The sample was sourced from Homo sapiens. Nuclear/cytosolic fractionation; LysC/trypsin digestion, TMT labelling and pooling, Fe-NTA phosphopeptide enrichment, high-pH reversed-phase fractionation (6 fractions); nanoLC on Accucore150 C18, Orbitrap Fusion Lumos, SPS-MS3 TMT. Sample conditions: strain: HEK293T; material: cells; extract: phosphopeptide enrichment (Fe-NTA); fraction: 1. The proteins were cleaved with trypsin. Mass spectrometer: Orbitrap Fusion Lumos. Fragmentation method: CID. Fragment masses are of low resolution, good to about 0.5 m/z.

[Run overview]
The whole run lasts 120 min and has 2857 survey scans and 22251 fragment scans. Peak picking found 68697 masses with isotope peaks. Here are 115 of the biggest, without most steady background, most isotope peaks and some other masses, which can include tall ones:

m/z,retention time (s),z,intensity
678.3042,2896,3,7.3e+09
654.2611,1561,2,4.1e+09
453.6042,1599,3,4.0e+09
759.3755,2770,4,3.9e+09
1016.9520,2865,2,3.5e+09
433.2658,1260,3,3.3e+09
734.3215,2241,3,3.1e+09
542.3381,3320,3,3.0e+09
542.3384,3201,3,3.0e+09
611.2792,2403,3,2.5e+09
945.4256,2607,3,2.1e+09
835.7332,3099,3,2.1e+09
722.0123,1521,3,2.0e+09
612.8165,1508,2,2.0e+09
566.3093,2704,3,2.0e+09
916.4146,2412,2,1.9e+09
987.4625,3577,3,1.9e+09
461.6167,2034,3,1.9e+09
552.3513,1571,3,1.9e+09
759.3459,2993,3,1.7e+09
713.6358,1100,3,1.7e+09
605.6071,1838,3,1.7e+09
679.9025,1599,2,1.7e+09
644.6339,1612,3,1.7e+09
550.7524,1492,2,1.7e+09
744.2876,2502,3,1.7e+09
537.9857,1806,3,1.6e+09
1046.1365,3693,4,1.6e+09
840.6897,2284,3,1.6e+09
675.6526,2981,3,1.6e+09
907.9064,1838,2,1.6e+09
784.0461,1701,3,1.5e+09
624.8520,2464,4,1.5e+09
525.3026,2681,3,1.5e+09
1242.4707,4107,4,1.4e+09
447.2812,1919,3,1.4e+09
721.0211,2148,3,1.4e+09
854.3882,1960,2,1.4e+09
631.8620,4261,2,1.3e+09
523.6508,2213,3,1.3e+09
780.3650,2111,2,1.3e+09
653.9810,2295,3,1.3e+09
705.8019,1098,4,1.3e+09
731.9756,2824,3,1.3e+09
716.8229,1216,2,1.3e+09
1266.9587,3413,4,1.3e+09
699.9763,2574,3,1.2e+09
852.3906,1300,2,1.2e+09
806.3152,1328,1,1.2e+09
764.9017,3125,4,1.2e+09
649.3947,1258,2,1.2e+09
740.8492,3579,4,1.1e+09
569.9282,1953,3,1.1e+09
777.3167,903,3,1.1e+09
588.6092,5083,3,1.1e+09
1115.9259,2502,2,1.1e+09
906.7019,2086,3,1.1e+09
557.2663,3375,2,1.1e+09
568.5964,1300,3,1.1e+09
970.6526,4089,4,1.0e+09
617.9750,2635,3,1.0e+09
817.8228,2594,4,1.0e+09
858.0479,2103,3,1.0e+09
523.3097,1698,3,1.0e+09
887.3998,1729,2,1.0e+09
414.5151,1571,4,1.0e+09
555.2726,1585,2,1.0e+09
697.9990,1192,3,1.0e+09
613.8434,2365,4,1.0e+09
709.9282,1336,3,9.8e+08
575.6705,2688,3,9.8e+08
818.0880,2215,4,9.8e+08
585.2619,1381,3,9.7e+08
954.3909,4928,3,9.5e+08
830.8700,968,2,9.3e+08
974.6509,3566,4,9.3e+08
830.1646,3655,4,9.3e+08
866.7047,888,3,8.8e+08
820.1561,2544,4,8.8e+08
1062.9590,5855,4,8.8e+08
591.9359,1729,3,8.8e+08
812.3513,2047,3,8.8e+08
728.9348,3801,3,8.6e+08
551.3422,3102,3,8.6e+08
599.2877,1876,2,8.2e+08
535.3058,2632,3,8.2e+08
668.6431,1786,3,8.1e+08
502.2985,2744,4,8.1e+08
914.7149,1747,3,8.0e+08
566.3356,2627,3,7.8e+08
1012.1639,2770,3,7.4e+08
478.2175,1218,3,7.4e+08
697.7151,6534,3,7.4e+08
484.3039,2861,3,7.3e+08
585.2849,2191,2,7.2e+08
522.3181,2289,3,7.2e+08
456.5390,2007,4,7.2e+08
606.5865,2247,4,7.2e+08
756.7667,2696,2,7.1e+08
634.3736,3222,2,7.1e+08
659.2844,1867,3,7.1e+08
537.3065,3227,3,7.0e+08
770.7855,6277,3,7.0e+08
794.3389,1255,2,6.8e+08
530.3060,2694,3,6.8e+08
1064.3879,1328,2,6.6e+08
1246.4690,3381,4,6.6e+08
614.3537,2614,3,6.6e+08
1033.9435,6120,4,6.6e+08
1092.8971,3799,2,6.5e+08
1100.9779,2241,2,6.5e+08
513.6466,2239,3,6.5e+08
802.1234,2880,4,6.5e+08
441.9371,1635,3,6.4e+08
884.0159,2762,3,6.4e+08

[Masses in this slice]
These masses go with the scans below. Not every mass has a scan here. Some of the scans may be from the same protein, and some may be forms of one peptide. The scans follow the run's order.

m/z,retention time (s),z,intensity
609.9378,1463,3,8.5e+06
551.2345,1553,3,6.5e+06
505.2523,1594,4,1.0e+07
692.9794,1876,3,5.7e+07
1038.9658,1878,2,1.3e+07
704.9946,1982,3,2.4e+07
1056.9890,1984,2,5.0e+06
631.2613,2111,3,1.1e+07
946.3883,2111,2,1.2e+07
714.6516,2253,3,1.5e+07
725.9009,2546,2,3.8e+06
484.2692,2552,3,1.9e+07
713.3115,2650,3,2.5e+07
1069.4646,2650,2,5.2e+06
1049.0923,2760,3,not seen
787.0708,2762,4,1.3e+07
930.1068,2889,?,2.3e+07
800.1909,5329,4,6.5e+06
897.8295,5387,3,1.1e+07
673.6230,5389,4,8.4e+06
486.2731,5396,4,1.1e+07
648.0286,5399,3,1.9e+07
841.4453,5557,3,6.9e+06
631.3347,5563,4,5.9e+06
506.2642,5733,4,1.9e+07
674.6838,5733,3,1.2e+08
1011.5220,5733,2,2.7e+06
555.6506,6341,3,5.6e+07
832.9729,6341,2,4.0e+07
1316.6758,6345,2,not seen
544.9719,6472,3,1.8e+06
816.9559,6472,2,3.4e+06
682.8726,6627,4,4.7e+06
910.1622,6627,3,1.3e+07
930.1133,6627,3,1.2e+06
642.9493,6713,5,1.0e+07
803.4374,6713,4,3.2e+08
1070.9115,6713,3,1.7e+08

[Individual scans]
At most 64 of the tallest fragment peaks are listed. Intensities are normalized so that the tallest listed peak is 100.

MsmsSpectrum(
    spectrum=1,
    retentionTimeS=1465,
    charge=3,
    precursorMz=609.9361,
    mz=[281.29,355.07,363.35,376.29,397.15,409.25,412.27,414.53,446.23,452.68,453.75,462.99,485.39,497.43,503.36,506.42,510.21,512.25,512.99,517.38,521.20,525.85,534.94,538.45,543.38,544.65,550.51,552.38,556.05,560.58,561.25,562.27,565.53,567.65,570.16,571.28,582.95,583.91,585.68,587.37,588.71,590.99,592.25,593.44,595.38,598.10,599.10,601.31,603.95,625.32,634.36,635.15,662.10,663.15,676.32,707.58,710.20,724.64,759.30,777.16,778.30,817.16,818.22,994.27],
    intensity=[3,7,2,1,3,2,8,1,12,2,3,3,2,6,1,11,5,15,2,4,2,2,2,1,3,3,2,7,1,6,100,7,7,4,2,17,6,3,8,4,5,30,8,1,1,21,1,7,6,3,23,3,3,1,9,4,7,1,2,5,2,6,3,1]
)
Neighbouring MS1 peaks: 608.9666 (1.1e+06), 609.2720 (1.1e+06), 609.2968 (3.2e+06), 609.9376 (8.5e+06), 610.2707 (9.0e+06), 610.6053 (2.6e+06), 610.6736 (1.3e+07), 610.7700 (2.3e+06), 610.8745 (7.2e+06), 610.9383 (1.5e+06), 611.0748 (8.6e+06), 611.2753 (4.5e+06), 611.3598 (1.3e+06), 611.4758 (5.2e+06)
Matches:
1. [+229.1629]-S[+79.9663]PPPESM[+15.9949]DTPTSTR (prob. 0.95)
Matched peaks: {"b1": 397.15, "y4-H2O": 446.23, "y9^2+": 506.42, "y5": 561.25, "y5 isotope": 562.27, "b9-H3PO4^2+": 585.68, "b3": 590.99, "b9^2+": 634.36, "y6": 662.10, "y6 isotope": 663.15, "y7": 777.16, "b5": 817.16}

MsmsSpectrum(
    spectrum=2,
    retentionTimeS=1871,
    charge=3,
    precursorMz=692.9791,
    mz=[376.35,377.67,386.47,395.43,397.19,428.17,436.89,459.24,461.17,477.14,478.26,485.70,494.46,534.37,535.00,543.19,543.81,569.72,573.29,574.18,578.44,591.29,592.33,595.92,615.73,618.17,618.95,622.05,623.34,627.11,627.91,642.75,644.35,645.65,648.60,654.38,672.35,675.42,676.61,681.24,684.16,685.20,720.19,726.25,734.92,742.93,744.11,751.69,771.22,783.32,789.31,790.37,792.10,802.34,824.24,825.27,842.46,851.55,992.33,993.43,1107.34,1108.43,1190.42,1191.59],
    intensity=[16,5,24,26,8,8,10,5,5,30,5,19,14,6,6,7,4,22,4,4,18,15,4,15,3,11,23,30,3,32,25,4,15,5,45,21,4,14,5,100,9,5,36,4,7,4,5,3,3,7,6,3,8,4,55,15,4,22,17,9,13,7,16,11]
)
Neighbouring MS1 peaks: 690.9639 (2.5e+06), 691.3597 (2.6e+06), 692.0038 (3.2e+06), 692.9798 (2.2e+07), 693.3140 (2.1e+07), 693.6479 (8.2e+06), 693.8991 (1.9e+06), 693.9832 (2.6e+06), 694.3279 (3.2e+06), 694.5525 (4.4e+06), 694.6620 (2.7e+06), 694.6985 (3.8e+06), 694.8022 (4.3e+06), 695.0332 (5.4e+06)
Matches:
1. [+229.1629]-S[+79.9663]PQSDPADT[+79.9663]PTNTK[+229.1629] (prob. 0.85)
2. [+229.1629]-SPQS[+79.9663]DPADT[+79.9663]PTNTK[+229.1629] (prob. 0.15)
The fragments leave the site open.
Matched peaks, assuming the first: {"y1": 376.35, "y5^2+": 395.43, "b1": 397.19, "y6-H3PO4^2+": 436.89, "y2-H2O": 459.24, "y2": 477.14, "y2 isotope": 478.26, "y6^2+": 485.70, "y7^2+": 543.19, "y8-H2O^2+": 569.72, "y3-H2O": 573.29, "y9-H3PO4^2+ or y8^2+": 578.44, "y3": 591.29, "y3 isotope": 592.33, "b9-H3PO4^2+": 595.92, "y9-H2O^2+": 618.17, "b3": 622.05, "y9^2+": 627.11, "b10-H3PO4^2+": 644.35, "a4": 681.24, "b5-H3PO4": 726.25, "b12-H3PO4^2+": 751.69, "y5": 789.31, "y5 isotope": 790.37, "b13-H3PO4^2+": 802.34, "b5": 824.24, "b5 isotope": 825.27, "b13^2+": 851.55, "b7": 992.33, "b7 isotope": 993.43, "b8": 1107.34, "b8 isotope": 1108.43, "b9-H3PO4": 1190.42, "b9-H3PO4 isotope": 1191.59}

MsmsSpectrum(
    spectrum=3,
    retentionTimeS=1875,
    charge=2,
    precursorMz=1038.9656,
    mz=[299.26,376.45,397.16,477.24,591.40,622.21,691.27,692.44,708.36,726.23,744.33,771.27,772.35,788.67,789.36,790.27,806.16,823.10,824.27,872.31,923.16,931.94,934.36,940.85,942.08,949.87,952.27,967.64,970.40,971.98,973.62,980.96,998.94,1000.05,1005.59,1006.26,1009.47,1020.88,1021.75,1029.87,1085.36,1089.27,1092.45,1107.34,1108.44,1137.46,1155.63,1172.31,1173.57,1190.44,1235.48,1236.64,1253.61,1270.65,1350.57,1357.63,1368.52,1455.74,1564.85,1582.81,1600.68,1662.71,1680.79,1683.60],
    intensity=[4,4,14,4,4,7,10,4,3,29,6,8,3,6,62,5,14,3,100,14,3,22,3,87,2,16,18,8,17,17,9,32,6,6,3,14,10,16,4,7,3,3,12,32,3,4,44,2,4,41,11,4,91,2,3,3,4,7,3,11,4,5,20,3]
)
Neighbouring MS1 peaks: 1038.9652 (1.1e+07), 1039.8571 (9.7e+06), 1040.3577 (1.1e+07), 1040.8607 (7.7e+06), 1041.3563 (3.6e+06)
Same neutral mass as scan 2, at another charge and at about the same time. Recurring here: scan 2's b1, b3, b5, b8, y1, y2, y3 and y5.
Matches:
1. [+229.1629]-S[+79.9663]PQSDPADT[+79.9663]PTNTK[+229.1629] (prob. 0.99)
Matched peaks: {"y1": 376.45, "b1": 397.16, "y2": 477.24, "y3": 591.40, "b3": 622.21, "b4-H2O": 691.27, "b5-H3PO4": 726.23, "y5-H2O": 771.27, "y5": 789.36, "y5 isotope": 790.27, "b5-H2O": 806.16, "b5": 824.27, "y6-H3PO4": 872.31, "y6-H2O": 952.27, "y6": 970.40, "b8-H3PO4": 1009.47, "prec-H2O^2+": 1029.87, "y7": 1085.36, "b8-H2O": 1089.27, "b8": 1107.34, "b8 isotope": 1108.44, "y9-H3PO4": 1155.63, "b9-H3PO4": 1190.44, "y9-H2O": 1235.48, "y9": 1253.61, "y10-H3PO4": 1270.65, "y10-H2O": 1350.57, "y11-H3PO4": 1357.63, "y11": 1455.74, "y13-H3PO4": 1582.81, "b12": 1600.68, "y13-H2O": 1662.71, "y13": 1680.79, "b13-H2O": 1683.60}

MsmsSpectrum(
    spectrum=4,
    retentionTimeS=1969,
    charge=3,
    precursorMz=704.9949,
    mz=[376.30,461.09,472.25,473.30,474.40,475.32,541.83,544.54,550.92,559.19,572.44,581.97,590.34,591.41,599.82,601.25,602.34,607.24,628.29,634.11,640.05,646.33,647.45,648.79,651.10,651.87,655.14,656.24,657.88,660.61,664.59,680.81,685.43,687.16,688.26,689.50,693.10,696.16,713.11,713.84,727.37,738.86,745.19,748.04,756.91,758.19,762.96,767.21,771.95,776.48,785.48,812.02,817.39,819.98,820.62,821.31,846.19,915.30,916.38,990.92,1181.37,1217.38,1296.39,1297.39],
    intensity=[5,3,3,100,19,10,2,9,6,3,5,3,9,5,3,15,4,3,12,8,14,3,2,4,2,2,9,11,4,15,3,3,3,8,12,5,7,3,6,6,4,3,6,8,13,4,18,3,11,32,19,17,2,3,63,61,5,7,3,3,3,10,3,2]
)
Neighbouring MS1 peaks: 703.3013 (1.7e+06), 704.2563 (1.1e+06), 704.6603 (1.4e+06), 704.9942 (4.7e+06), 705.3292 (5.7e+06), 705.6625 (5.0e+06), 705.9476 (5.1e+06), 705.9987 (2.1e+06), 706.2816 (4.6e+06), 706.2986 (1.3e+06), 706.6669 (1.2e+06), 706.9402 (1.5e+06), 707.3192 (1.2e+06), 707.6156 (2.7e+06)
Matches:
1. [+229.1629]-EEAGETS[+79.9663]PADESGAPK[+229.1629] (prob. 0.95)
Matched peaks: {"y1": 376.30, "y2": 473.30, "y2 isotope": 474.40, "y3": 544.54, "y9^2+": 550.92, "b3": 559.19, "b10-H3PO4^2+": 599.82, "y4": 601.25, "y4 isotope": 602.34, "b10^2+": 648.79, "y5": 688.26, "b5-H2O": 727.37, "b5": 745.19, "b12-H2O^2+": 748.04, "b12^2+": 756.91, "b14-H3PO4^2+": 771.95, "b13-H2O^2+": 776.48, "b13^2+": 785.48, "b14-H2O^2+": 812.02, "y6": 817.39, "b14^2+": 821.31, "b6": 846.19, "b9": 1181.37, "b10": 1296.39, "b10 isotope": 1297.39}

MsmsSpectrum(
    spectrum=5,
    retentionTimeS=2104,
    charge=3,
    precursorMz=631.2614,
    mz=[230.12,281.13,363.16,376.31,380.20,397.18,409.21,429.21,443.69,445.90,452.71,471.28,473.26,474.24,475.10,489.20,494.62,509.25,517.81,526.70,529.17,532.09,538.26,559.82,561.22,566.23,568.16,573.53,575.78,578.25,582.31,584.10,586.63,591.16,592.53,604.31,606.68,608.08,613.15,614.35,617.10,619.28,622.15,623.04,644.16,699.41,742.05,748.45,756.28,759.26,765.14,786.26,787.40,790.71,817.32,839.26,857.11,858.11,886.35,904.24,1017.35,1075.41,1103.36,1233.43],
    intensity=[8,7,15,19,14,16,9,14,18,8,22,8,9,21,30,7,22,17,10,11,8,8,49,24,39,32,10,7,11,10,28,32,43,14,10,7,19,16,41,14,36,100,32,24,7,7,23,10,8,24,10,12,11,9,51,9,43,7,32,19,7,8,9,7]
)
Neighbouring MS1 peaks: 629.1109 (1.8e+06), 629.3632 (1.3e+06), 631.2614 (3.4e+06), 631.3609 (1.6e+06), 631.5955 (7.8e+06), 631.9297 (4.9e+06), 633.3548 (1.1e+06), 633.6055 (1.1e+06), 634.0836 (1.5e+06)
Relative to scan 1, the neutral mass is about 63.98 Da heavier. Recurring here: scan 1's b1, b3, b5 and y5. Shifted by that mass, divided by the ion's charge: scan 1's y9^2+ to 538.26.
Matches:
1. [+229.1629]-S[+79.9663]PPPESMDT[+79.9663]PTSTR (prob. 0.99)
Matched peaks: {"y5^2+": 281.13, "y3": 363.16, "y7-H3PO4^2+": 380.20, "b1": 397.18, "y7^2+": 429.21, "y8-H3PO4^2+": 445.90, "y9-H3PO4^2+": 489.20, "y8^2+": 494.62, "b7-H2O^2+": 509.25, "b8-H3PO4^2+": 526.70, "y9-H2O^2+": 529.17, "y9^2+": 538.26, "y5": 561.22, "b8^2+": 575.78, "b3": 591.16, "b9-H3PO4^2+": 617.10, "y6-H3PO4": 644.16, "y13-H3PO4^2+": 699.41, "y6": 742.05, "y13^2+": 748.45, "b11-H2O^2+": 756.28, "y7-H3PO4": 759.26, "b11^2+": 765.14, "b5": 817.32, "y7": 857.11, "y7 isotope": 858.11, "b6-H2O": 886.35, "b6": 904.24, "b7-H2O": 1017.35, "y9": 1075.41, "b9-H3PO4": 1233.43}

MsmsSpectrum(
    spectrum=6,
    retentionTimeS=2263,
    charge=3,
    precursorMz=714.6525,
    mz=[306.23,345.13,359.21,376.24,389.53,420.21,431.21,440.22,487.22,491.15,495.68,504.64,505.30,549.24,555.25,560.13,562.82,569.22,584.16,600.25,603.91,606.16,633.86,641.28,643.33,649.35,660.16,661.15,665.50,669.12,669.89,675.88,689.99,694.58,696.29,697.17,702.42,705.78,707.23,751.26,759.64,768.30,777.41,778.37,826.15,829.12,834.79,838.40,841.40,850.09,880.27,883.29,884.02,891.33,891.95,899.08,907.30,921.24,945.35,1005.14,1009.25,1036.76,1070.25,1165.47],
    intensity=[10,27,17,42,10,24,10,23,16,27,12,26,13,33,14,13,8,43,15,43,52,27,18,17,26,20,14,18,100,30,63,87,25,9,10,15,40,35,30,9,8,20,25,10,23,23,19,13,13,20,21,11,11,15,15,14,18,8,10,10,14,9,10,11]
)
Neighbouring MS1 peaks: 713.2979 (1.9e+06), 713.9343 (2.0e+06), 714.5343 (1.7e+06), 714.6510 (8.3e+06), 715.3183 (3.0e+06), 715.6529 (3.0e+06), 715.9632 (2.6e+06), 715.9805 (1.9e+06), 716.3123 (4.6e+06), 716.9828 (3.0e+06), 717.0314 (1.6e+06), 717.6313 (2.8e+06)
Matches:
1. [+229.1629]-DPAAGHTEES[+79.9663]MTDDK[+229.1629] (prob. 0.95)
Matched peaks: {"b1": 345.13, "y1": 376.24, "b7-H2O^2+": 431.21, "b7^2+": 440.22, "y2": 491.15, "b8^2+": 504.64, "b9^2+": 569.22, "b4": 584.16, "y14^3+": 600.25, "b10-H3PO4^2+": 603.91, "y3": 606.16, "y9-H3PO4^2+": 633.86, "b5": 641.28, "y10-H3PO4^2+": 702.42, "y4": 707.23, "y10^2+": 751.26, "b13-H3PO4^2+": 777.41, "b13^2+": 826.15, "b14-H3PO4^2+": 834.79, "y5": 838.40, "b14^2+": 884.02, "y6-H3PO4": 907.30, "y6": 1005.14}

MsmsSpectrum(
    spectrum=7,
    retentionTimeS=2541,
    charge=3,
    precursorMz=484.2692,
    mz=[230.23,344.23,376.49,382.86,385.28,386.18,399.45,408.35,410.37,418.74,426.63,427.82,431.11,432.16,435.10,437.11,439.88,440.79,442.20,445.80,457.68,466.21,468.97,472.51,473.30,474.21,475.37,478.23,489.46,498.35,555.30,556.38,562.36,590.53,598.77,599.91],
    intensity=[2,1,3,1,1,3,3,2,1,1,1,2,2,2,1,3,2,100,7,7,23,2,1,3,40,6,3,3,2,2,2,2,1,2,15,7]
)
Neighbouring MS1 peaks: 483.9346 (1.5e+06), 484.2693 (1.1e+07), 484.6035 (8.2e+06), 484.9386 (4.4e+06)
Matches:
1. [+229.1629]-RWPQT[+79.9663]PK[+229.1629] (prob. 0.99)
Matched peaks: {"b1": 386.18, "b4^2+": 399.45, "y2": 473.30, "y2 isotope": 474.21, "b2-NH3": 555.30, "y3-H3PO4": 556.38}

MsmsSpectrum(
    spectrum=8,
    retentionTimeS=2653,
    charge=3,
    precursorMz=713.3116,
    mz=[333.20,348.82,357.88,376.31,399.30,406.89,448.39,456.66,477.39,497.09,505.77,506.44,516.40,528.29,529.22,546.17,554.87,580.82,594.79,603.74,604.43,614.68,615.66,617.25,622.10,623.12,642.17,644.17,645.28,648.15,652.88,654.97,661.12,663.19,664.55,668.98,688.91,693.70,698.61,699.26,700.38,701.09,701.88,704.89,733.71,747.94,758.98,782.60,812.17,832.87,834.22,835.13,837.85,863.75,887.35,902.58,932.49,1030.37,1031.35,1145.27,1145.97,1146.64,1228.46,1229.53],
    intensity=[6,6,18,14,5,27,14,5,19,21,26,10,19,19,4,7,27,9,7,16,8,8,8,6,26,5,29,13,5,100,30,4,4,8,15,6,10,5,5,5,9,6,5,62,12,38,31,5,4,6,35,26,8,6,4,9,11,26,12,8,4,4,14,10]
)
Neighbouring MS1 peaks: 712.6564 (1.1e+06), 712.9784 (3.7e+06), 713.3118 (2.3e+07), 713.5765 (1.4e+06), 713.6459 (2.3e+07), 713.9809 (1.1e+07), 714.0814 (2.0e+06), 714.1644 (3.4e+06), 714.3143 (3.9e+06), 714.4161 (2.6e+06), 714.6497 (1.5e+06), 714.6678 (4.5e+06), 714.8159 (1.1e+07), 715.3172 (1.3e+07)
Matches:
1. [+229.1629]-S[+79.9663]PQPDPVDT[+79.9663]PAS[+79.9663]TK[+229.1629] (prob. 0.90)
Matched peaks: {"y1": 376.31, "y5^2+": 406.89, "y6-H3PO4^2+": 448.39, "y2": 477.39, "y6^2+": 497.09, "y7-H3PO4^2+": 505.77, "y7^2+": 554.87, "y9-H3PO4^2+": 603.74, "b9-H3PO4^2+": 614.68, "y4-H3PO4": 617.25, "b3": 622.10, "b3 isotope": 623.12, "y3": 644.17, "y3 isotope": 645.28, "y9^2+": 652.88, "y10-H3PO4^2+": 661.12, "b10-H3PO4^2+": 663.19, "b11^2+": 747.94, "y11^2+": 758.98, "y5": 812.17, "b13-H3PO4^2+": 832.87, "b5": 834.22, "b7-H3PO4": 932.49, "b7": 1030.37, "b7 isotope": 1031.35, "b8": 1145.27, "b9-H3PO4": 1228.46, "b9-H3PO4 isotope": 1229.53}

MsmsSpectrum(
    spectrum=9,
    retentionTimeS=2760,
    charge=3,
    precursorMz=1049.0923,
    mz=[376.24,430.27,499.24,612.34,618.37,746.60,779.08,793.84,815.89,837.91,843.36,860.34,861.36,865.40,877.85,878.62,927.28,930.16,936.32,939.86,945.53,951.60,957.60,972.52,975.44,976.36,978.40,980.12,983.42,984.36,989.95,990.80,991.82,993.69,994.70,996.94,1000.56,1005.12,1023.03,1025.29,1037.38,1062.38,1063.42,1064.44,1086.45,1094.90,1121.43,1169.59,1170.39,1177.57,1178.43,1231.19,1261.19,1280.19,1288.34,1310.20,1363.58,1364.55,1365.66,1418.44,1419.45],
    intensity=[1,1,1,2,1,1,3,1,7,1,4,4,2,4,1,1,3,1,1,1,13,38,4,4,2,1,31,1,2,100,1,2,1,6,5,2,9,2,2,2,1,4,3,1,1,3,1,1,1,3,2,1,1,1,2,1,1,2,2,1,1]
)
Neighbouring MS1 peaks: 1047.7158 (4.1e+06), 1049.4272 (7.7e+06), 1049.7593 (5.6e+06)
Matches:
1. [+229.1629]-AES[+79.9663]IS[+79.9663]S[+79.9663]DEEVHESVDSDNQQNK[+229.1629] (prob. 0.85)
Matched peaks: {"b4-H3PO4": 612.34, "b5-H3PO4": 779.08, "y5": 860.34, "y5 isotope": 861.36, "y13^2+": 865.40, "y6": 975.44, "y6 isotope": 976.36, "y7": 1062.38, "y7 isotope": 1063.42, "b17-H3PO4^2+": 1094.90, "y8": 1177.57, "y8 isotope": 1178.43}

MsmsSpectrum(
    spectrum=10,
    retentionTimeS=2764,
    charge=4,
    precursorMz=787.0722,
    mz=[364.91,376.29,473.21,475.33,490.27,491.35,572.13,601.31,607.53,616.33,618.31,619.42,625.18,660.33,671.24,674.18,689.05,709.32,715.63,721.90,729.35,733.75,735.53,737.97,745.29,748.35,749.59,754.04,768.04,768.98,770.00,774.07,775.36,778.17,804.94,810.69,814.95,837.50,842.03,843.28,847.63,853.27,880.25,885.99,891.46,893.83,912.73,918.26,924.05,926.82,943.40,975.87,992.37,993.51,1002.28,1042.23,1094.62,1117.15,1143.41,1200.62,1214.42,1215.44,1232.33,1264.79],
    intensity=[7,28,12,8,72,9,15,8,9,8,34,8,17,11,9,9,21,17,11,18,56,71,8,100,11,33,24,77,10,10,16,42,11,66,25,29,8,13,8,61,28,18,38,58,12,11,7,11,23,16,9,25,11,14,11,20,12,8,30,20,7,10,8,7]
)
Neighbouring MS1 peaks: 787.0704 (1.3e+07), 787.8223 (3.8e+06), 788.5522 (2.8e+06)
Matches:
1. [+229.1629]-AES[+79.9663]IS[+79.9663]S[+79.9663]DEEVHESVDSDNQQNK[+229.1629] (prob. 0.45)
2. [+229.1629]-AES[+79.9663]ISS[+79.9663]DEEVHES[+79.9663]VDSDNQQNK[+229.1629] (prob. 0.10)
3. [+229.1629]-AES[+79.9663]IS[+79.9663]SDEEVHES[+79.9663]VDSDNQQNK[+229.1629] (prob. 0.10)
4. [+229.1629]-AESIS[+79.9663]S[+79.9663]DEEVHES[+79.9663]VDSDNQQNK[+229.1629] (prob. 0.10)
The fragments leave the site open.
Matched peaks, assuming the first: {"y1": 376.29, "y2-NH3": 473.21, "y2": 490.27, "y2 isotope": 491.35, "y3-NH3": 601.31, "y3": 618.31, "y3 isotope": 619.42, "b11-H3PO4^2+": 778.17, "b12-H3PO4^2+": 843.28, "b15-H3PO4^2+": 993.51, "b17-H3PO4^2+": 1094.62, "b17^2+": 1143.41, "b18^2+": 1200.62, "b19-H3PO4^2+": 1215.44, "b19^2+": 1264.79}

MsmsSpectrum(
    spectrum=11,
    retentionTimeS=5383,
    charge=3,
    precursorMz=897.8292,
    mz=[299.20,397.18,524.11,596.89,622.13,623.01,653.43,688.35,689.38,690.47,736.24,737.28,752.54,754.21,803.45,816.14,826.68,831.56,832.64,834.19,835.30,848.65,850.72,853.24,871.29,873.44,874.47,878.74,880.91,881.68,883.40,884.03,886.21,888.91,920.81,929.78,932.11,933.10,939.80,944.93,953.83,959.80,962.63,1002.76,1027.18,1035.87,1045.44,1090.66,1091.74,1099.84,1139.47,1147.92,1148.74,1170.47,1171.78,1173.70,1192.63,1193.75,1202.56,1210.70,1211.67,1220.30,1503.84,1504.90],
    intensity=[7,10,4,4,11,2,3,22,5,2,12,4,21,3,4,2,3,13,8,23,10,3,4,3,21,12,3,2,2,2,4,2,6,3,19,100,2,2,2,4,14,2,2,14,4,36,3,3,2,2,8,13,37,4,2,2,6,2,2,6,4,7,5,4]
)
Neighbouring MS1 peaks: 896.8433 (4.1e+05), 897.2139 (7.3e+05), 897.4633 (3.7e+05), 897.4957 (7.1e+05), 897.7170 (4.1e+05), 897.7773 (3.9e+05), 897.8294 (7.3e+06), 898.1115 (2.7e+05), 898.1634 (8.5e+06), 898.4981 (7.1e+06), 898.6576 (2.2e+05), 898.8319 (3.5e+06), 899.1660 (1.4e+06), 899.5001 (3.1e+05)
Matches:
1. [+229.1629]-S[+79.9663]PQPDPVGTPTIFK[+229.1629]PQSK[+229.1629] (prob. 0.99)
Matched peaks: {"b1": 397.18, "b3-H3PO4": 524.11, "y6^2+": 596.89, "b3": 622.13, "b3 isotope": 623.01, "y7^2+": 653.43, "y4": 688.35, "y4 isotope": 689.38, "b5-H3PO4": 736.24, "b5-H3PO4 isotope": 737.28, "y9^2+": 752.54, "y11^2+": 831.56, "b5": 834.19, "b5 isotope": 835.30, "y12^2+": 880.91, "y13-H2O^2+ or y13-NH3^2+": 920.81, "y13^2+": 929.78, "b14-H3PO4^2+": 953.83, "b14^2+": 1002.76, "y15^2+": 1035.87, "y5": 1045.44, "y17^2+": 1147.92, "b9-H2O": 1170.47, "y6": 1192.63, "y6 isotope": 1193.75, "y9": 1503.84, "y9 isotope": 1504.90}

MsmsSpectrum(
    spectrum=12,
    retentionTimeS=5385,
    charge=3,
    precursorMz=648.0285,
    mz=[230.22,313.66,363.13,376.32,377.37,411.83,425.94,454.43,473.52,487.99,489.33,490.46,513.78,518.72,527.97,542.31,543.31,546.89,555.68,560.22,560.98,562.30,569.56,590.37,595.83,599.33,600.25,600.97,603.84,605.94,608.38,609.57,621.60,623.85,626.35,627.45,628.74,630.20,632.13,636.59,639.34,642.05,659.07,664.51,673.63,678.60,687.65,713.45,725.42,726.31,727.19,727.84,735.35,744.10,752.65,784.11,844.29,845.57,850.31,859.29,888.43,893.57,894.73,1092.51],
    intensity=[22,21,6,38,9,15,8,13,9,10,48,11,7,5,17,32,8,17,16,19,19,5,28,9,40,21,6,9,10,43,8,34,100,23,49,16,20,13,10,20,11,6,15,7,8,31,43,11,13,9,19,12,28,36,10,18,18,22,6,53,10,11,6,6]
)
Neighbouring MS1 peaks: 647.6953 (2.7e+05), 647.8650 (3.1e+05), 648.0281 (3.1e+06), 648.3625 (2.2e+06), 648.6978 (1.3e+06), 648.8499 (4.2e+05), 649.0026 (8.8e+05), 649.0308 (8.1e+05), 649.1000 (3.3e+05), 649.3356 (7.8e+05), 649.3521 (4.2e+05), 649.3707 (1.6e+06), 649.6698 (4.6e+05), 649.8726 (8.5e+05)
Matches:
1. [+229.1629]-SRS[+79.9663]PLGFYVHLK[+229.1629] (prob. 0.95)
2. [+229.1629]-S[+79.9663]RSPLGFYVHLK[+229.1629] (prob. 0.05)
The fragments leave the site open.
Matched peaks, assuming the first: {"y3^2+": 313.66, "y4^2+": 363.13, "y1": 376.32, "y1 isotope": 377.37, "b5^2+": 425.94, "b6^2+": 454.43, "y2": 489.33, "y2 isotope": 490.46, "b7^2+": 527.97, "b3-H3PO4": 542.31, "b3-H3PO4 isotope": 543.31, "y7^2+": 546.89, "b8-H3PO4^2+": 560.22, "y8^2+": 603.84, "y3-H2O": 608.38, "b8^2+": 609.57, "y3": 626.35, "y3 isotope": 627.45, "b4-H3PO4": 639.34, "prec-H2O^3+": 642.05, "b9^2+": 659.07, "b10-H3PO4^2+": 678.60, "y4": 725.42, "b10^2+": 727.84, "y10^2+ or b11-H3PO4^2+": 735.35, "b11^2+": 784.11, "b5": 850.31, "y5": 888.43, "y7": 1092.51}

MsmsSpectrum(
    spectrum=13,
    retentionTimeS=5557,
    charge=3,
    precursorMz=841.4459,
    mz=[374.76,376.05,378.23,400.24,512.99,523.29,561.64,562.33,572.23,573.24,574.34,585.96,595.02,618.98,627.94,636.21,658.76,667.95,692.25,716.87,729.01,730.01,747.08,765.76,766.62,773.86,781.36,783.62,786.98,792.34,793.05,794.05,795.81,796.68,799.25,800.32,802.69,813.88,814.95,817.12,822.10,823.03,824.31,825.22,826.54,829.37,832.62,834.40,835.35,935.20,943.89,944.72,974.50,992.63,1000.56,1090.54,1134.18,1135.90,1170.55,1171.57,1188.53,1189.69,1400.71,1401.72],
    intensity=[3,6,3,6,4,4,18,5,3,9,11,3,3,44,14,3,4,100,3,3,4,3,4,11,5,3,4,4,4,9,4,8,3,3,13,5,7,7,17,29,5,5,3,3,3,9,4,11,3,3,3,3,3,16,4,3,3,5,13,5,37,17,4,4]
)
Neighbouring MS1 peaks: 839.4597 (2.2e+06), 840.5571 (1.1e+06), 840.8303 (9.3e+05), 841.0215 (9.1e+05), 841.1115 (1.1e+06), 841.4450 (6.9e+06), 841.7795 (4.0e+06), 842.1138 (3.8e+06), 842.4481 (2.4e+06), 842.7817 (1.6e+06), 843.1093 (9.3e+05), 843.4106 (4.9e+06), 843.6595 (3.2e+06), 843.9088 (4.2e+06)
Matches:
1. [+229.1629]-IAC[+57.0215]RS[+79.9663]PQPDPVGTPTIFK[+229.1629] (prob. 0.99)
Matched peaks: {"y1": 376.05, "b5-H3PO4^2+": 400.24, "y2": 523.29, "b7^2+ or b8-H3PO4^2+": 561.64, "b3": 574.34, "y9^2+": 595.02, "b9-H3PO4^2+": 618.98, "y3": 636.21, "b9^2+": 667.95, "b11^2+": 765.76, "b13-H3PO4^2+": 795.81, "b5-H3PO4": 799.25, "b5-H3PO4 isotope": 800.32, "y5": 834.40, "y5 isotope": 835.35, "b15^2+": 943.89, "y7-H2O": 974.50, "y7": 992.63, "b16^2+": 1000.56, "y17^2+": 1090.54, "y9-H2O": 1170.55, "y9-H2O isotope": 1171.57, "y9": 1188.53, "y9 isotope": 1189.69, "y11": 1400.71, "y11 isotope": 1401.72}

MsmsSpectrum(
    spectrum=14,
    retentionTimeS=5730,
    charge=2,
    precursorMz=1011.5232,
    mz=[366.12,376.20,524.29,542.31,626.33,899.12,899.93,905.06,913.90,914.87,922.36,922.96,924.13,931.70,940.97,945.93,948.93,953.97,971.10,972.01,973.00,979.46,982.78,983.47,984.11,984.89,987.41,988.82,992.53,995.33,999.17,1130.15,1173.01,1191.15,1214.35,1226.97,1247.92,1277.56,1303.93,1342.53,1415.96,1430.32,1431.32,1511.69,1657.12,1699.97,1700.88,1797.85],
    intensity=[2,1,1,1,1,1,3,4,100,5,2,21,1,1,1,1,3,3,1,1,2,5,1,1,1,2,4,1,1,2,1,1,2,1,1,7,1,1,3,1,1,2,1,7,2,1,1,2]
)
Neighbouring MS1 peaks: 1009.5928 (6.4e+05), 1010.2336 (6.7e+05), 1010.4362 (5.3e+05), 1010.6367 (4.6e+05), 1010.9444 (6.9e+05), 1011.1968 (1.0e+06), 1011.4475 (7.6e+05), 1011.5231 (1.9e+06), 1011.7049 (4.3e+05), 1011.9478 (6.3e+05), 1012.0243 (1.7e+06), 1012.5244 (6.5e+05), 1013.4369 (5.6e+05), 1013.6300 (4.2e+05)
Matches:
1. [+229.1629]-SRS[+79.9663]PLGFY[+79.9663]VHLK[+229.1629] (prob. 0.35)
2. [+229.1629]-S[+79.9663]RS[+79.9663]PLGFYVHLK[+229.1629] (prob. 0.10)
3. [+229.1629]-S[+79.9663]RSPLGFY[+79.9663]VHLK[+229.1629] (prob. 0.10)
The fragments leave the site open.
Matched peaks, assuming the first: {"b3-H3PO4": 542.31}

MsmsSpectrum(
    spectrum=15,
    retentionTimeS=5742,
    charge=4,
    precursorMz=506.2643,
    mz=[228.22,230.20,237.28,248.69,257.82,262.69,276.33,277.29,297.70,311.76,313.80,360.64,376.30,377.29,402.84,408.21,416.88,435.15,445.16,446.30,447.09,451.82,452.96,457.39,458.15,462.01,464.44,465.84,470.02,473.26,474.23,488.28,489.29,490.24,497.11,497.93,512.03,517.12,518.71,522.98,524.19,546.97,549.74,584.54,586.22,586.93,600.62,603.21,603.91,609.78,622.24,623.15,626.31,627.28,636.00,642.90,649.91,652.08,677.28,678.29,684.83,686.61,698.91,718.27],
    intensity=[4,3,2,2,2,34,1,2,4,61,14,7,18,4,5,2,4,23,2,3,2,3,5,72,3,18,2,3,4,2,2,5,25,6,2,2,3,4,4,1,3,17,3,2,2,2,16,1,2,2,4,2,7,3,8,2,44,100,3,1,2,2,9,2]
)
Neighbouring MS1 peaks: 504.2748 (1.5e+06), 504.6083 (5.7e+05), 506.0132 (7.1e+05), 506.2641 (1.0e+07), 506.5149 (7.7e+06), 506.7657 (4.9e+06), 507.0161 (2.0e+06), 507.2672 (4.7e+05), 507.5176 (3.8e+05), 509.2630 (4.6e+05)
Against scan 12, this peptide measures about 79.96 Da heavier. The peaks in common include that scan's y1, y2, y3, y3^2+ and y7^2+. Shifted by that mass, divided by the ion's charge: scan 12's b9^2+ to 698.91.
Matches:
1. [+229.1629]-S[+79.9663]RS[+79.9663]PLGFYVHLK[+229.1629] (prob. 0.95)
Matched peaks: {"b2-H3PO4^2+": 228.22, "b3-H3PO4^2+": 311.76, "y3^2+": 313.80, "y1": 376.30, "y1 isotope": 377.29, "b5-H3PO4^2+": 416.88, "y9^3+": 435.15, "y2": 489.29, "y2 isotope": 490.24, "y7^2+": 546.97, "b8-H3PO4^2+": 600.62, "b3-H3PO4": 622.24, "b3-H3PO4 isotope": 623.15, "y3": 626.31, "y3 isotope": 627.28, "y9^2+": 652.08, "b9^2+": 698.91, "b10-H3PO4^2+": 718.27}

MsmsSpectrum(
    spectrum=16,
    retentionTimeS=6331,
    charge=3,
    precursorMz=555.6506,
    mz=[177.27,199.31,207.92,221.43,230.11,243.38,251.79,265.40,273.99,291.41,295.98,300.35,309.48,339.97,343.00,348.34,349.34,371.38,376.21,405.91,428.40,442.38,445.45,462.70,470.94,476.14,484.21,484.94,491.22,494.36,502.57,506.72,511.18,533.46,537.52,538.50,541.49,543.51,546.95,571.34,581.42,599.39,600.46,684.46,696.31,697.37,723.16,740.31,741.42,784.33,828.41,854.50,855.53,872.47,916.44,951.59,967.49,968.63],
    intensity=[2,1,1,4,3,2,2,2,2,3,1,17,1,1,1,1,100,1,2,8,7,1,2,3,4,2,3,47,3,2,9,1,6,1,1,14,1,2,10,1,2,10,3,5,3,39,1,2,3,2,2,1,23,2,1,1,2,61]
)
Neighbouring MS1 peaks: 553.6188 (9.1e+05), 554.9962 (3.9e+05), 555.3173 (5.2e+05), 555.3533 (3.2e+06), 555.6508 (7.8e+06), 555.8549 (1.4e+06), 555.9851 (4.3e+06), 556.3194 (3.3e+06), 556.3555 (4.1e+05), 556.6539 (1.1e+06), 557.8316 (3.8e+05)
Matches:
1. [+229.1629]-LDLLGNLPGS[+79.9663]K[+229.1629] (prob. 0.99)
Matched peaks: {"y3-H3PO4^2+": 251.79, "y4-H3PO4^2+": 300.35, "y4^2+": 349.34, "y1": 376.21, "y5^2+": 405.91, "b6^2+": 428.40, "y2-H3PO4": 445.45, "y6^2+": 462.70, "b7^2+": 484.94, "y7^2+": 491.22, "y4-H3PO4": 599.39, "b4": 684.46, "y4": 697.37, "b5": 741.42, "b6": 855.53, "b7": 968.63}

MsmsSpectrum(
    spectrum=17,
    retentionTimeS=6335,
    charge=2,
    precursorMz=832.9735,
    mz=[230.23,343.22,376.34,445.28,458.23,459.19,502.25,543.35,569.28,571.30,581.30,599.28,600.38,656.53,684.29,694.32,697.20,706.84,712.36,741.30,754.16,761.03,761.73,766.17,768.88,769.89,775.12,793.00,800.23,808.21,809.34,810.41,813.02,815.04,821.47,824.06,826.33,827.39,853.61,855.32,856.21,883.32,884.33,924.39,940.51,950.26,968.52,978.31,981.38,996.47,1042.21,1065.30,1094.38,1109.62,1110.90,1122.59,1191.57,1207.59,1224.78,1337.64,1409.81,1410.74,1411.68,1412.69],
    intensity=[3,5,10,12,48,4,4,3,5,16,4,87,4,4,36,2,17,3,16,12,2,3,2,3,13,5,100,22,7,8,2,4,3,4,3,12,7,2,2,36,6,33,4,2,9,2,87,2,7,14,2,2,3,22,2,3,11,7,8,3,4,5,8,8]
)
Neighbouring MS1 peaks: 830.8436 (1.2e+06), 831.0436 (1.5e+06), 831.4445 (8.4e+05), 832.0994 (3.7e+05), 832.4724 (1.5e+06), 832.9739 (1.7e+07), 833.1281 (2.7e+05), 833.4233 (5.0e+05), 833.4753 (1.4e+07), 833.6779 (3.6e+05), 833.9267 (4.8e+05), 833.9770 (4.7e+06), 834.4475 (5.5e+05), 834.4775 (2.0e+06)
The same neutral mass as scan 16, in a different charge state and at about the same time. Shared peaks include scan 16's b4, b5, b6, b7, y1 and y4.
Matches:
1. [+229.1629]-LDLLGNLPGS[+79.9663]K[+229.1629] (prob. 0.99)
Matched peaks: {"b1": 343.22, "y1": 376.34, "y2-H3PO4": 445.28, "b2": 458.23, "b2 isotope": 459.19, "y3-H3PO4": 502.25, "b3": 571.30, "y4-H3PO4": 599.28, "b4": 684.29, "y4": 697.20, "y5-H3PO4": 712.36, "b5": 741.30, "y5": 810.41, "prec-H2O^2+": 824.06, "y6-H3PO4": 826.33, "b6": 855.32, "b6 isotope": 856.21, "y7-H3PO4": 883.32, "y7-H3PO4 isotope": 884.33, "y6": 924.39, "a7": 940.51, "b7": 968.52, "y7": 981.38, "y8-H3PO4": 996.47, "y8": 1094.38, "y9-H3PO4": 1109.62, "b9": 1122.59, "b10-H3PO4": 1191.57, "y9": 1207.59, "y10-H3PO4": 1224.78}

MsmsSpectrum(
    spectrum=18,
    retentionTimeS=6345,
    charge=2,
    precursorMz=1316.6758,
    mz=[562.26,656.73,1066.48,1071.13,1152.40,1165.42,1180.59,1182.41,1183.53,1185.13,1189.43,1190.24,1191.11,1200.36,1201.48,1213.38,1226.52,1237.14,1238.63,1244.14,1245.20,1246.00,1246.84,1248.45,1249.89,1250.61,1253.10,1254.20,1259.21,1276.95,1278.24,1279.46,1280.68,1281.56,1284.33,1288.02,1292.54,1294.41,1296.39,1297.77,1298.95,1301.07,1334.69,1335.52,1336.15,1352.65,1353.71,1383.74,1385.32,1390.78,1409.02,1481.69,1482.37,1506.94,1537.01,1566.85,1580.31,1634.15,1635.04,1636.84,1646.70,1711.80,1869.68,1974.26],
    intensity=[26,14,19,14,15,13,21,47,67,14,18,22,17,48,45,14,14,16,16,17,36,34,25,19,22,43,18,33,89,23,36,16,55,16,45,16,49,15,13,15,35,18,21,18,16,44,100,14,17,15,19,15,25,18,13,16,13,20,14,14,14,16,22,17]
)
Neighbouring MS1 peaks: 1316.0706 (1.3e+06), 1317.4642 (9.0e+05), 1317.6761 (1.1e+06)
Matches:
1. [+229.1629]-GRPGS[+79.9663]GTSGVDSLSNFIESVK[+229.1629] (prob. 0.45)
2. [+229.1629]-GRPGSGTS[+79.9663]GVDSLSNFIESVK[+229.1629] (prob. 0.25)
3. [+229.1629]-GRPGSGT[+79.9663]SGVDSLSNFIESVK[+229.1629] (prob. 0.20)
The fragments leave the site open.
Matched peaks, assuming the first: {"y3": 562.26, "b9": 1066.48, "y8": 1152.40, "b10": 1165.42, "b11-H3PO4": 1182.41, "b11": 1280.68, "b11 isotope": 1281.56, "y10-H2O": 1334.69, "y10-H2O isotope": 1335.52, "y10": 1352.65, "y12": 1566.85}

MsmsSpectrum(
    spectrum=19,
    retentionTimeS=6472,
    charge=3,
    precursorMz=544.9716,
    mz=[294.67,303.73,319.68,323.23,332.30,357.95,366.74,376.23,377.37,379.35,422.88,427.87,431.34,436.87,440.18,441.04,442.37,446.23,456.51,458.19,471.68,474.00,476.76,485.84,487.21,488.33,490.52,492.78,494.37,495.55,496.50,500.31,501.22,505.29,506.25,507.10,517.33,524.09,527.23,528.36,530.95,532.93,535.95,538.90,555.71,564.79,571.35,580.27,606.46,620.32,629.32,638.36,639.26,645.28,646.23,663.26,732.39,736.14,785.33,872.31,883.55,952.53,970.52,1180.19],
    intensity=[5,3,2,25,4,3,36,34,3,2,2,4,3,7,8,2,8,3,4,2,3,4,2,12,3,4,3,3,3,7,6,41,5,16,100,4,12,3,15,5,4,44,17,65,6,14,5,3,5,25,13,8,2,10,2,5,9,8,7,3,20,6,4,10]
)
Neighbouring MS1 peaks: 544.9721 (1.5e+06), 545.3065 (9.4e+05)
Matches:
1. [+229.1629]-IIS[+79.9663]IFSGTEK[+229.1629] (prob. 0.99)
Matched peaks: {"y5-H2O^2+": 366.74, "y1": 376.23, "y1 isotope": 377.37, "b6-H3PO4^2+": 436.87, "y6-H2O^2+": 440.18, "b5^2+": 442.37, "b6^2+": 485.84, "y2": 505.29, "y7^2+": 506.25, "prec-H2O^3+": 538.90, "b8^2+": 564.79, "y3": 606.46, "b9-H2O^2+": 620.32, "b9^2+": 629.32, "b4-H3PO4": 638.36, "b4-H3PO4 isotope": 639.26, "y4-H2O": 645.28, "y4-H2O isotope": 646.23, "y4": 663.26, "y5-H2O": 732.39, "b5": 883.55, "b6-H2O": 952.53, "b6": 970.52}

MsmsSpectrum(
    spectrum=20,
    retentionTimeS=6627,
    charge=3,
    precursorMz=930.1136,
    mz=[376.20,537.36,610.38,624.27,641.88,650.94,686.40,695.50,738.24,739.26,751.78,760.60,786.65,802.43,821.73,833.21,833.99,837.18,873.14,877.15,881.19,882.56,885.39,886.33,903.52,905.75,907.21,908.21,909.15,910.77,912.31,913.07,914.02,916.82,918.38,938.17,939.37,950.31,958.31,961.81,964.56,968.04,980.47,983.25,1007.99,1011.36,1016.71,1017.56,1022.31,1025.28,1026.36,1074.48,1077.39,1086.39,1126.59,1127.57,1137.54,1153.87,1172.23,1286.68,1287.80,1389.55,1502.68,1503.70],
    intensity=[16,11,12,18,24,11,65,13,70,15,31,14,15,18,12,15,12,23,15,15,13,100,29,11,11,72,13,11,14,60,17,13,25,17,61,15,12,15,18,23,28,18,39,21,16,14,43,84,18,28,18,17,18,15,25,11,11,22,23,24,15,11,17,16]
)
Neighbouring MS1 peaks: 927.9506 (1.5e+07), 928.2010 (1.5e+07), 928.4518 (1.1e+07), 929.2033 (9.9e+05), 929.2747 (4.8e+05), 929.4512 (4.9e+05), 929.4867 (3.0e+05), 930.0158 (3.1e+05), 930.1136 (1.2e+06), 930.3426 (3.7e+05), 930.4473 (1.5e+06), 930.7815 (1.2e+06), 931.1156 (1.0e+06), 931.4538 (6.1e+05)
Matches:
1. [+229.1629]-ELGAMAFS[+79.9663]TTAINFSTVNSSAGFR (prob. 0.55)
2. [+229.1629]-ELGAMAFSTT[+79.9663]AINFSTVNSSAGFR (prob. 0.30)
3. [+229.1629]-ELGAMAFST[+79.9663]TAINFSTVNSSAGFR (prob. 0.10)
The fragments leave the site open.
Matched peaks, assuming the first: {"y5": 537.36, "y6": 624.27, "y7": 738.24, "y7 isotope": 739.26, "b12^2+": 751.78, "y15^2+": 786.65, "b6": 802.43, "y8 or y16^2+": 837.18, "b15-H3PO4^2+": 877.15, "b14^2+": 882.56, "b15-H2O^2+": 916.82, "y19-H3PO4^2+": 980.47, "y10": 1025.28, "y10 isotope": 1026.36, "b19-H3PO4^2+": 1077.39, "b19^2+": 1126.59, "y12": 1286.68, "y12 isotope": 1287.80, "b11": 1389.55, "b12": 1502.68, "b12 isotope": 1503.70}

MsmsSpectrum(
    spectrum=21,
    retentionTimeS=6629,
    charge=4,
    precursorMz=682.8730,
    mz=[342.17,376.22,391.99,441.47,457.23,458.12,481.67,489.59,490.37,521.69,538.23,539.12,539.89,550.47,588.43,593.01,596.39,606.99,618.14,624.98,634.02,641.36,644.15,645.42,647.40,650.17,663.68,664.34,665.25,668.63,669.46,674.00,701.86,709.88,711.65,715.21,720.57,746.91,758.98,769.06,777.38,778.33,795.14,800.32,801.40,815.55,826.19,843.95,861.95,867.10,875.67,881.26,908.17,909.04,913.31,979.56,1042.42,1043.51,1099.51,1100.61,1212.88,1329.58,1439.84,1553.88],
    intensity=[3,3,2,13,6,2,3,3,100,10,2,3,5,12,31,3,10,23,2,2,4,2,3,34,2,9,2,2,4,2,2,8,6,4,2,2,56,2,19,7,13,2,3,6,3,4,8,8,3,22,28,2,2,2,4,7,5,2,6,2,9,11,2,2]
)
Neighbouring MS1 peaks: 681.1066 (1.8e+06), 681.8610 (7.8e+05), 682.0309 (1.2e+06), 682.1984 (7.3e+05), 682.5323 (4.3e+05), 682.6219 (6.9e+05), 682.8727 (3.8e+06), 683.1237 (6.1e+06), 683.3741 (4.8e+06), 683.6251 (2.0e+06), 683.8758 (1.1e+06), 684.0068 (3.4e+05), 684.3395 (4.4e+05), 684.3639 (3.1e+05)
Matches:
1. [+229.1629]-LLGESALEGINLNPVPS[+79.9663]PNQK[+229.1629] (prob. 0.99)
Matched peaks: {"y1": 376.22, "y6-H3PO4^2+": 441.47, "y6^2+": 490.37, "b8^2+": 521.69, "b9^2+": 550.47, "y8^2+": 588.43, "y9-H3PO4^2+": 596.39, "b10^2+": 606.99, "y9^2+": 645.42, "y10^2+": 701.86, "y11-H3PO4^2+": 709.88, "b12^2+": 720.57, "y11^2+": 758.98, "b13^2+": 777.38, "y13-H3PO4^2+": 795.14, "b6": 800.32, "b6 isotope": 801.40, "y12^2+": 815.55, "b14^2+": 826.19, "y13^2+": 843.95, "b15^2+": 875.67, "y6": 979.56, "b8": 1042.42, "b8 isotope": 1043.51, "b10": 1212.88, "b12": 1439.84, "b13": 1553.88}

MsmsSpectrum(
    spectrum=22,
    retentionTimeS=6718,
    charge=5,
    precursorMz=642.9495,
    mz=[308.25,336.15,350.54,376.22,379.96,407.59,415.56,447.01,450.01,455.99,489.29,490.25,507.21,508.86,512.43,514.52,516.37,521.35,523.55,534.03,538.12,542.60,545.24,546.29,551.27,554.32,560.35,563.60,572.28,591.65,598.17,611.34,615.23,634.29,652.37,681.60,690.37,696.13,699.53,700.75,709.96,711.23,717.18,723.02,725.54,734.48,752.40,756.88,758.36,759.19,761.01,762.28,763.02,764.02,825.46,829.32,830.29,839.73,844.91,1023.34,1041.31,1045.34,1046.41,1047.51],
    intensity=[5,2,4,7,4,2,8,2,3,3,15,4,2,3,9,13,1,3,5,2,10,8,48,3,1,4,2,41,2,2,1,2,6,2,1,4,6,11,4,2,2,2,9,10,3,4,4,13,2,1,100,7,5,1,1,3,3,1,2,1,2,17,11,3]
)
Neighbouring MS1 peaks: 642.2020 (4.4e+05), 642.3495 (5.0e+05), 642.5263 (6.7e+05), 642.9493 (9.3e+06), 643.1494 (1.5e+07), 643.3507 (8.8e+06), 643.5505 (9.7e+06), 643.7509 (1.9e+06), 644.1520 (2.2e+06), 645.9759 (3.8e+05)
Matches:
1. [+229.1629]-TQLWASEPGT[+79.9663]PPLPTSLPSQNPILK[+229.1629] (prob. 0.70)
2. [+229.1629]-TQLWASEPGTPPLPTS[+79.9663]LPSQNPILK[+229.1629] (prob. 0.10)
The fragments leave the site open.
Matched peaks, assuming the first: {"y1": 376.22, "y2": 489.29, "y2 isotope": 490.25, "y8^2+": 563.60, "y4": 699.53, "b4": 758.36, "b4 isotope": 759.19, "b5": 829.32, "b7": 1045.34, "b7 isotope": 1046.41}

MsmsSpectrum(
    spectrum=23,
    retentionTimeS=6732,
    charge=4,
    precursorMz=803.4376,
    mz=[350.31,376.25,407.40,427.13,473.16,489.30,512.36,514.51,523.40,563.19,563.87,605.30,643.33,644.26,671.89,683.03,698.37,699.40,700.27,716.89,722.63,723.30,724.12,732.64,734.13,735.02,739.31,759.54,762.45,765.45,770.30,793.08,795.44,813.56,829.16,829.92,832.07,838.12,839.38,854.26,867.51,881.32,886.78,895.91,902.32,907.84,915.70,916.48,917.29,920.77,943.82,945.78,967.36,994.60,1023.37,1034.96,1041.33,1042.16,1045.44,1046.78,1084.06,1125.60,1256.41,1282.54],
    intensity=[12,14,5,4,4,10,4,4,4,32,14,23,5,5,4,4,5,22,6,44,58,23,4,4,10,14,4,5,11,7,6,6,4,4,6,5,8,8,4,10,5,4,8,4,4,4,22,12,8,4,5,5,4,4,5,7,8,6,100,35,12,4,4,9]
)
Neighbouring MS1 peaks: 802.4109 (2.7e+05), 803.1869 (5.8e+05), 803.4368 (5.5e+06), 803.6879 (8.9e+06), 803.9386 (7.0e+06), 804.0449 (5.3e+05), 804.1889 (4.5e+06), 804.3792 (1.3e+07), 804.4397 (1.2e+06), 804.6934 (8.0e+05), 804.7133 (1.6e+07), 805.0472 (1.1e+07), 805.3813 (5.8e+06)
Matches:
1. [+229.1629]-TQLWASEPGT[+79.9663]PPLPTSLPSQNPILK[+229.1629] (prob. 0.98)
Matched peaks: {"y4^2+": 350.31, "y1": 376.25, "y2": 489.30, "y4": 699.40, "y4 isotope": 700.27, "y12^2+": 762.45, "y5": 813.56, "y14^2+": 867.51, "b17-H3PO4^2+": 994.60, "b7": 1045.44, "y18^2+": 1084.06, "y8": 1125.60, "b10-H3PO4": 1282.54}

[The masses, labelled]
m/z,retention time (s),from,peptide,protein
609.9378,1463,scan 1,[+229.1629]-S[+79.9663]PPPESM[+15.9949]DTPTSTR,MKI67
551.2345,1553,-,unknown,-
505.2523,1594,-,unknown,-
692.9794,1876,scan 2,[+229.1629]-S[+79.9663]PQSDPADT[+79.9663]PTNTK[+229.1629] (site uncertain),MKI67
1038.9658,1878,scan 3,[+229.1629]-S[+79.9663]PQSDPADT[+79.9663]PTNTK[+229.1629],MKI67
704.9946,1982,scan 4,[+229.1629]-EEAGETS[+79.9663]PADESGAPK[+229.1629],ZHX1
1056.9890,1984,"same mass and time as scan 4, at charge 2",[+229.1629]-EEAGETS[+79.9663]PADESGAPK[+229.1629],ZHX1
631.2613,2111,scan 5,[+229.1629]-S[+79.9663]PPPESMDT[+79.9663]PTSTR,MKI67
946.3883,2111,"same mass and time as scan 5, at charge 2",[+229.1629]-S[+79.9663]PPPESMDT[+79.9663]PTSTR,MKI67
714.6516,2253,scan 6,[+229.1629]-DPAAGHTEES[+79.9663]MTDDK[+229.1629],MKI67
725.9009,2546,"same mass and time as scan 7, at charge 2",[+229.1629]-RWPQT[+79.9663]PK[+229.1629],MKI67
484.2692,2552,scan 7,[+229.1629]-RWPQT[+79.9663]PK[+229.1629],MKI67
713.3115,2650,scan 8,[+229.1629]-S[+79.9663]PQPDPVDT[+79.9663]PAS[+79.9663]TK[+229.1629],MKI67
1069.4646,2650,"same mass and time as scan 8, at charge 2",[+229.1629]-S[+79.9663]PQPDPVDT[+79.9663]PAS[+79.9663]TK[+229.1629],MKI67
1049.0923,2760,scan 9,[+229.1629]-AES[+79.9663]IS[+79.9663]S[+79.9663]DEEVHESVDSDNQQNK[+229.1629],ZHX1
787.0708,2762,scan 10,[+229.1629]-AES[+79.9663]IS[+79.9663]S[+79.9663]DEEVHESVDSDNQQNK[+229.1629] (only a guess),"ZHX1, if the peptide is right"
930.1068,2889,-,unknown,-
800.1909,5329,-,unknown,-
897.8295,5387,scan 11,[+229.1629]-S[+79.9663]PQPDPVGTPTIFK[+229.1629]PQSK[+229.1629],MKI67
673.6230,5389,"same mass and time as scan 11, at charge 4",[+229.1629]-S[+79.9663]PQPDPVGTPTIFK[+229.1629]PQSK[+229.1629],MKI67
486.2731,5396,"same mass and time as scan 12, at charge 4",[+229.1629]-SRS[+79.9663]PLGFYVHLK[+229.1629] (site uncertain),RBM12B
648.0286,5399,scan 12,[+229.1629]-SRS[+79.9663]PLGFYVHLK[+229.1629] (site uncertain),RBM12B
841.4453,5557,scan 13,[+229.1629]-IAC[+57.0215]RS[+79.9663]PQPDPVGTPTIFK[+229.1629],MKI67
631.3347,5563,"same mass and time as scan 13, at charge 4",[+229.1629]-IAC[+57.0215]RS[+79.9663]PQPDPVGTPTIFK[+229.1629],MKI67
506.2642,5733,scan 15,[+229.1629]-S[+79.9663]RS[+79.9663]PLGFYVHLK[+229.1629],RBM12B
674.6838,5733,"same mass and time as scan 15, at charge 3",[+229.1629]-S[+79.9663]RS[+79.9663]PLGFYVHLK[+229.1629],RBM12B
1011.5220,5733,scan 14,[+229.1629]-SRS[+79.9663]PLGFY[+79.9663]VHLK[+229.1629] (only a guess),"RBM12B, if the peptide is right"
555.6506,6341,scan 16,[+229.1629]-LDLLGNLPGS[+79.9663]K[+229.1629],MKI67
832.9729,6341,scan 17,[+229.1629]-LDLLGNLPGS[+79.9663]K[+229.1629],MKI67
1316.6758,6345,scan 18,[+229.1629]-GRPGS[+79.9663]GTSGVDSLSNFIESVK[+229.1629] (site uncertain),RBM12B
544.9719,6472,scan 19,[+229.1629]-IIS[+79.9663]IFSGTEK[+229.1629],PAK2
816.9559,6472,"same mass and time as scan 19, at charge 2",[+229.1629]-IIS[+79.9663]IFSGTEK[+229.1629],PAK2
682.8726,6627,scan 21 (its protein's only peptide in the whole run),[+229.1629]-LLGESALEGINLNPVPS[+79.9663]PNQK[+229.1629],DCLRE1A (rests on one peptide)
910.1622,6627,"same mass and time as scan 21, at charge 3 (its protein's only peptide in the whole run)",[+229.1629]-LLGESALEGINLNPVPS[+79.9663]PNQK[+229.1629],DCLRE1A (rests on one peptide)
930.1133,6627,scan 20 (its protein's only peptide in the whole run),[+229.1629]-ELGAMAFS[+79.9663]TTAINFSTVNSSAGFR (site uncertain),CCDC88A (rests on one peptide)
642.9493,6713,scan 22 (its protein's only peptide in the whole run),[+229.1629]-TQLWASEPGT[+79.9663]PPLPTSLPSQNPILK[+229.1629] (uncertain),"SRRT, if the peptide is right (rests on one peptide)"
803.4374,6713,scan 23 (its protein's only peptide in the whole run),[+229.1629]-TQLWASEPGT[+79.9663]PPLPTSLPSQNPILK[+229.1629],SRRT (rests on one peptide)
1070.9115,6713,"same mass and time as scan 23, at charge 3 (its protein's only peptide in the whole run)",[+229.1629]-TQLWASEPGT[+79.9663]PPLPTSLPSQNPILK[+229.1629],SRRT (rests on one peptide)

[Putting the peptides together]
- Scans 1, 2, 3, 5, 6, 7, 8, 11, 13, 16 and 17: 8 peptides of Proliferation marker protein Ki-67 (MKI67, P46013). These scans cover residues 1861-1874, 1928-1938, 2105-2118, 2219-2240, 2301-2307, 2344-2357 and 2805-2819 of its 3256 residues.
- Scans 4 and 9: 2 peptides of Zinc fingers and homeoboxes protein 1 (ZHX1, Q9UKY1). These scans cover residues 43-64 and 642-657 of its 873 residues. Scan 10 may belong here too.
- Scans 12, 15 and 18: 2 peptides of RNA-binding protein 12B (RBM12B, Q8IXT5). These scans cover residues 94-114 and 278-289 of its 1001 residues. Scan 14 may belong here too.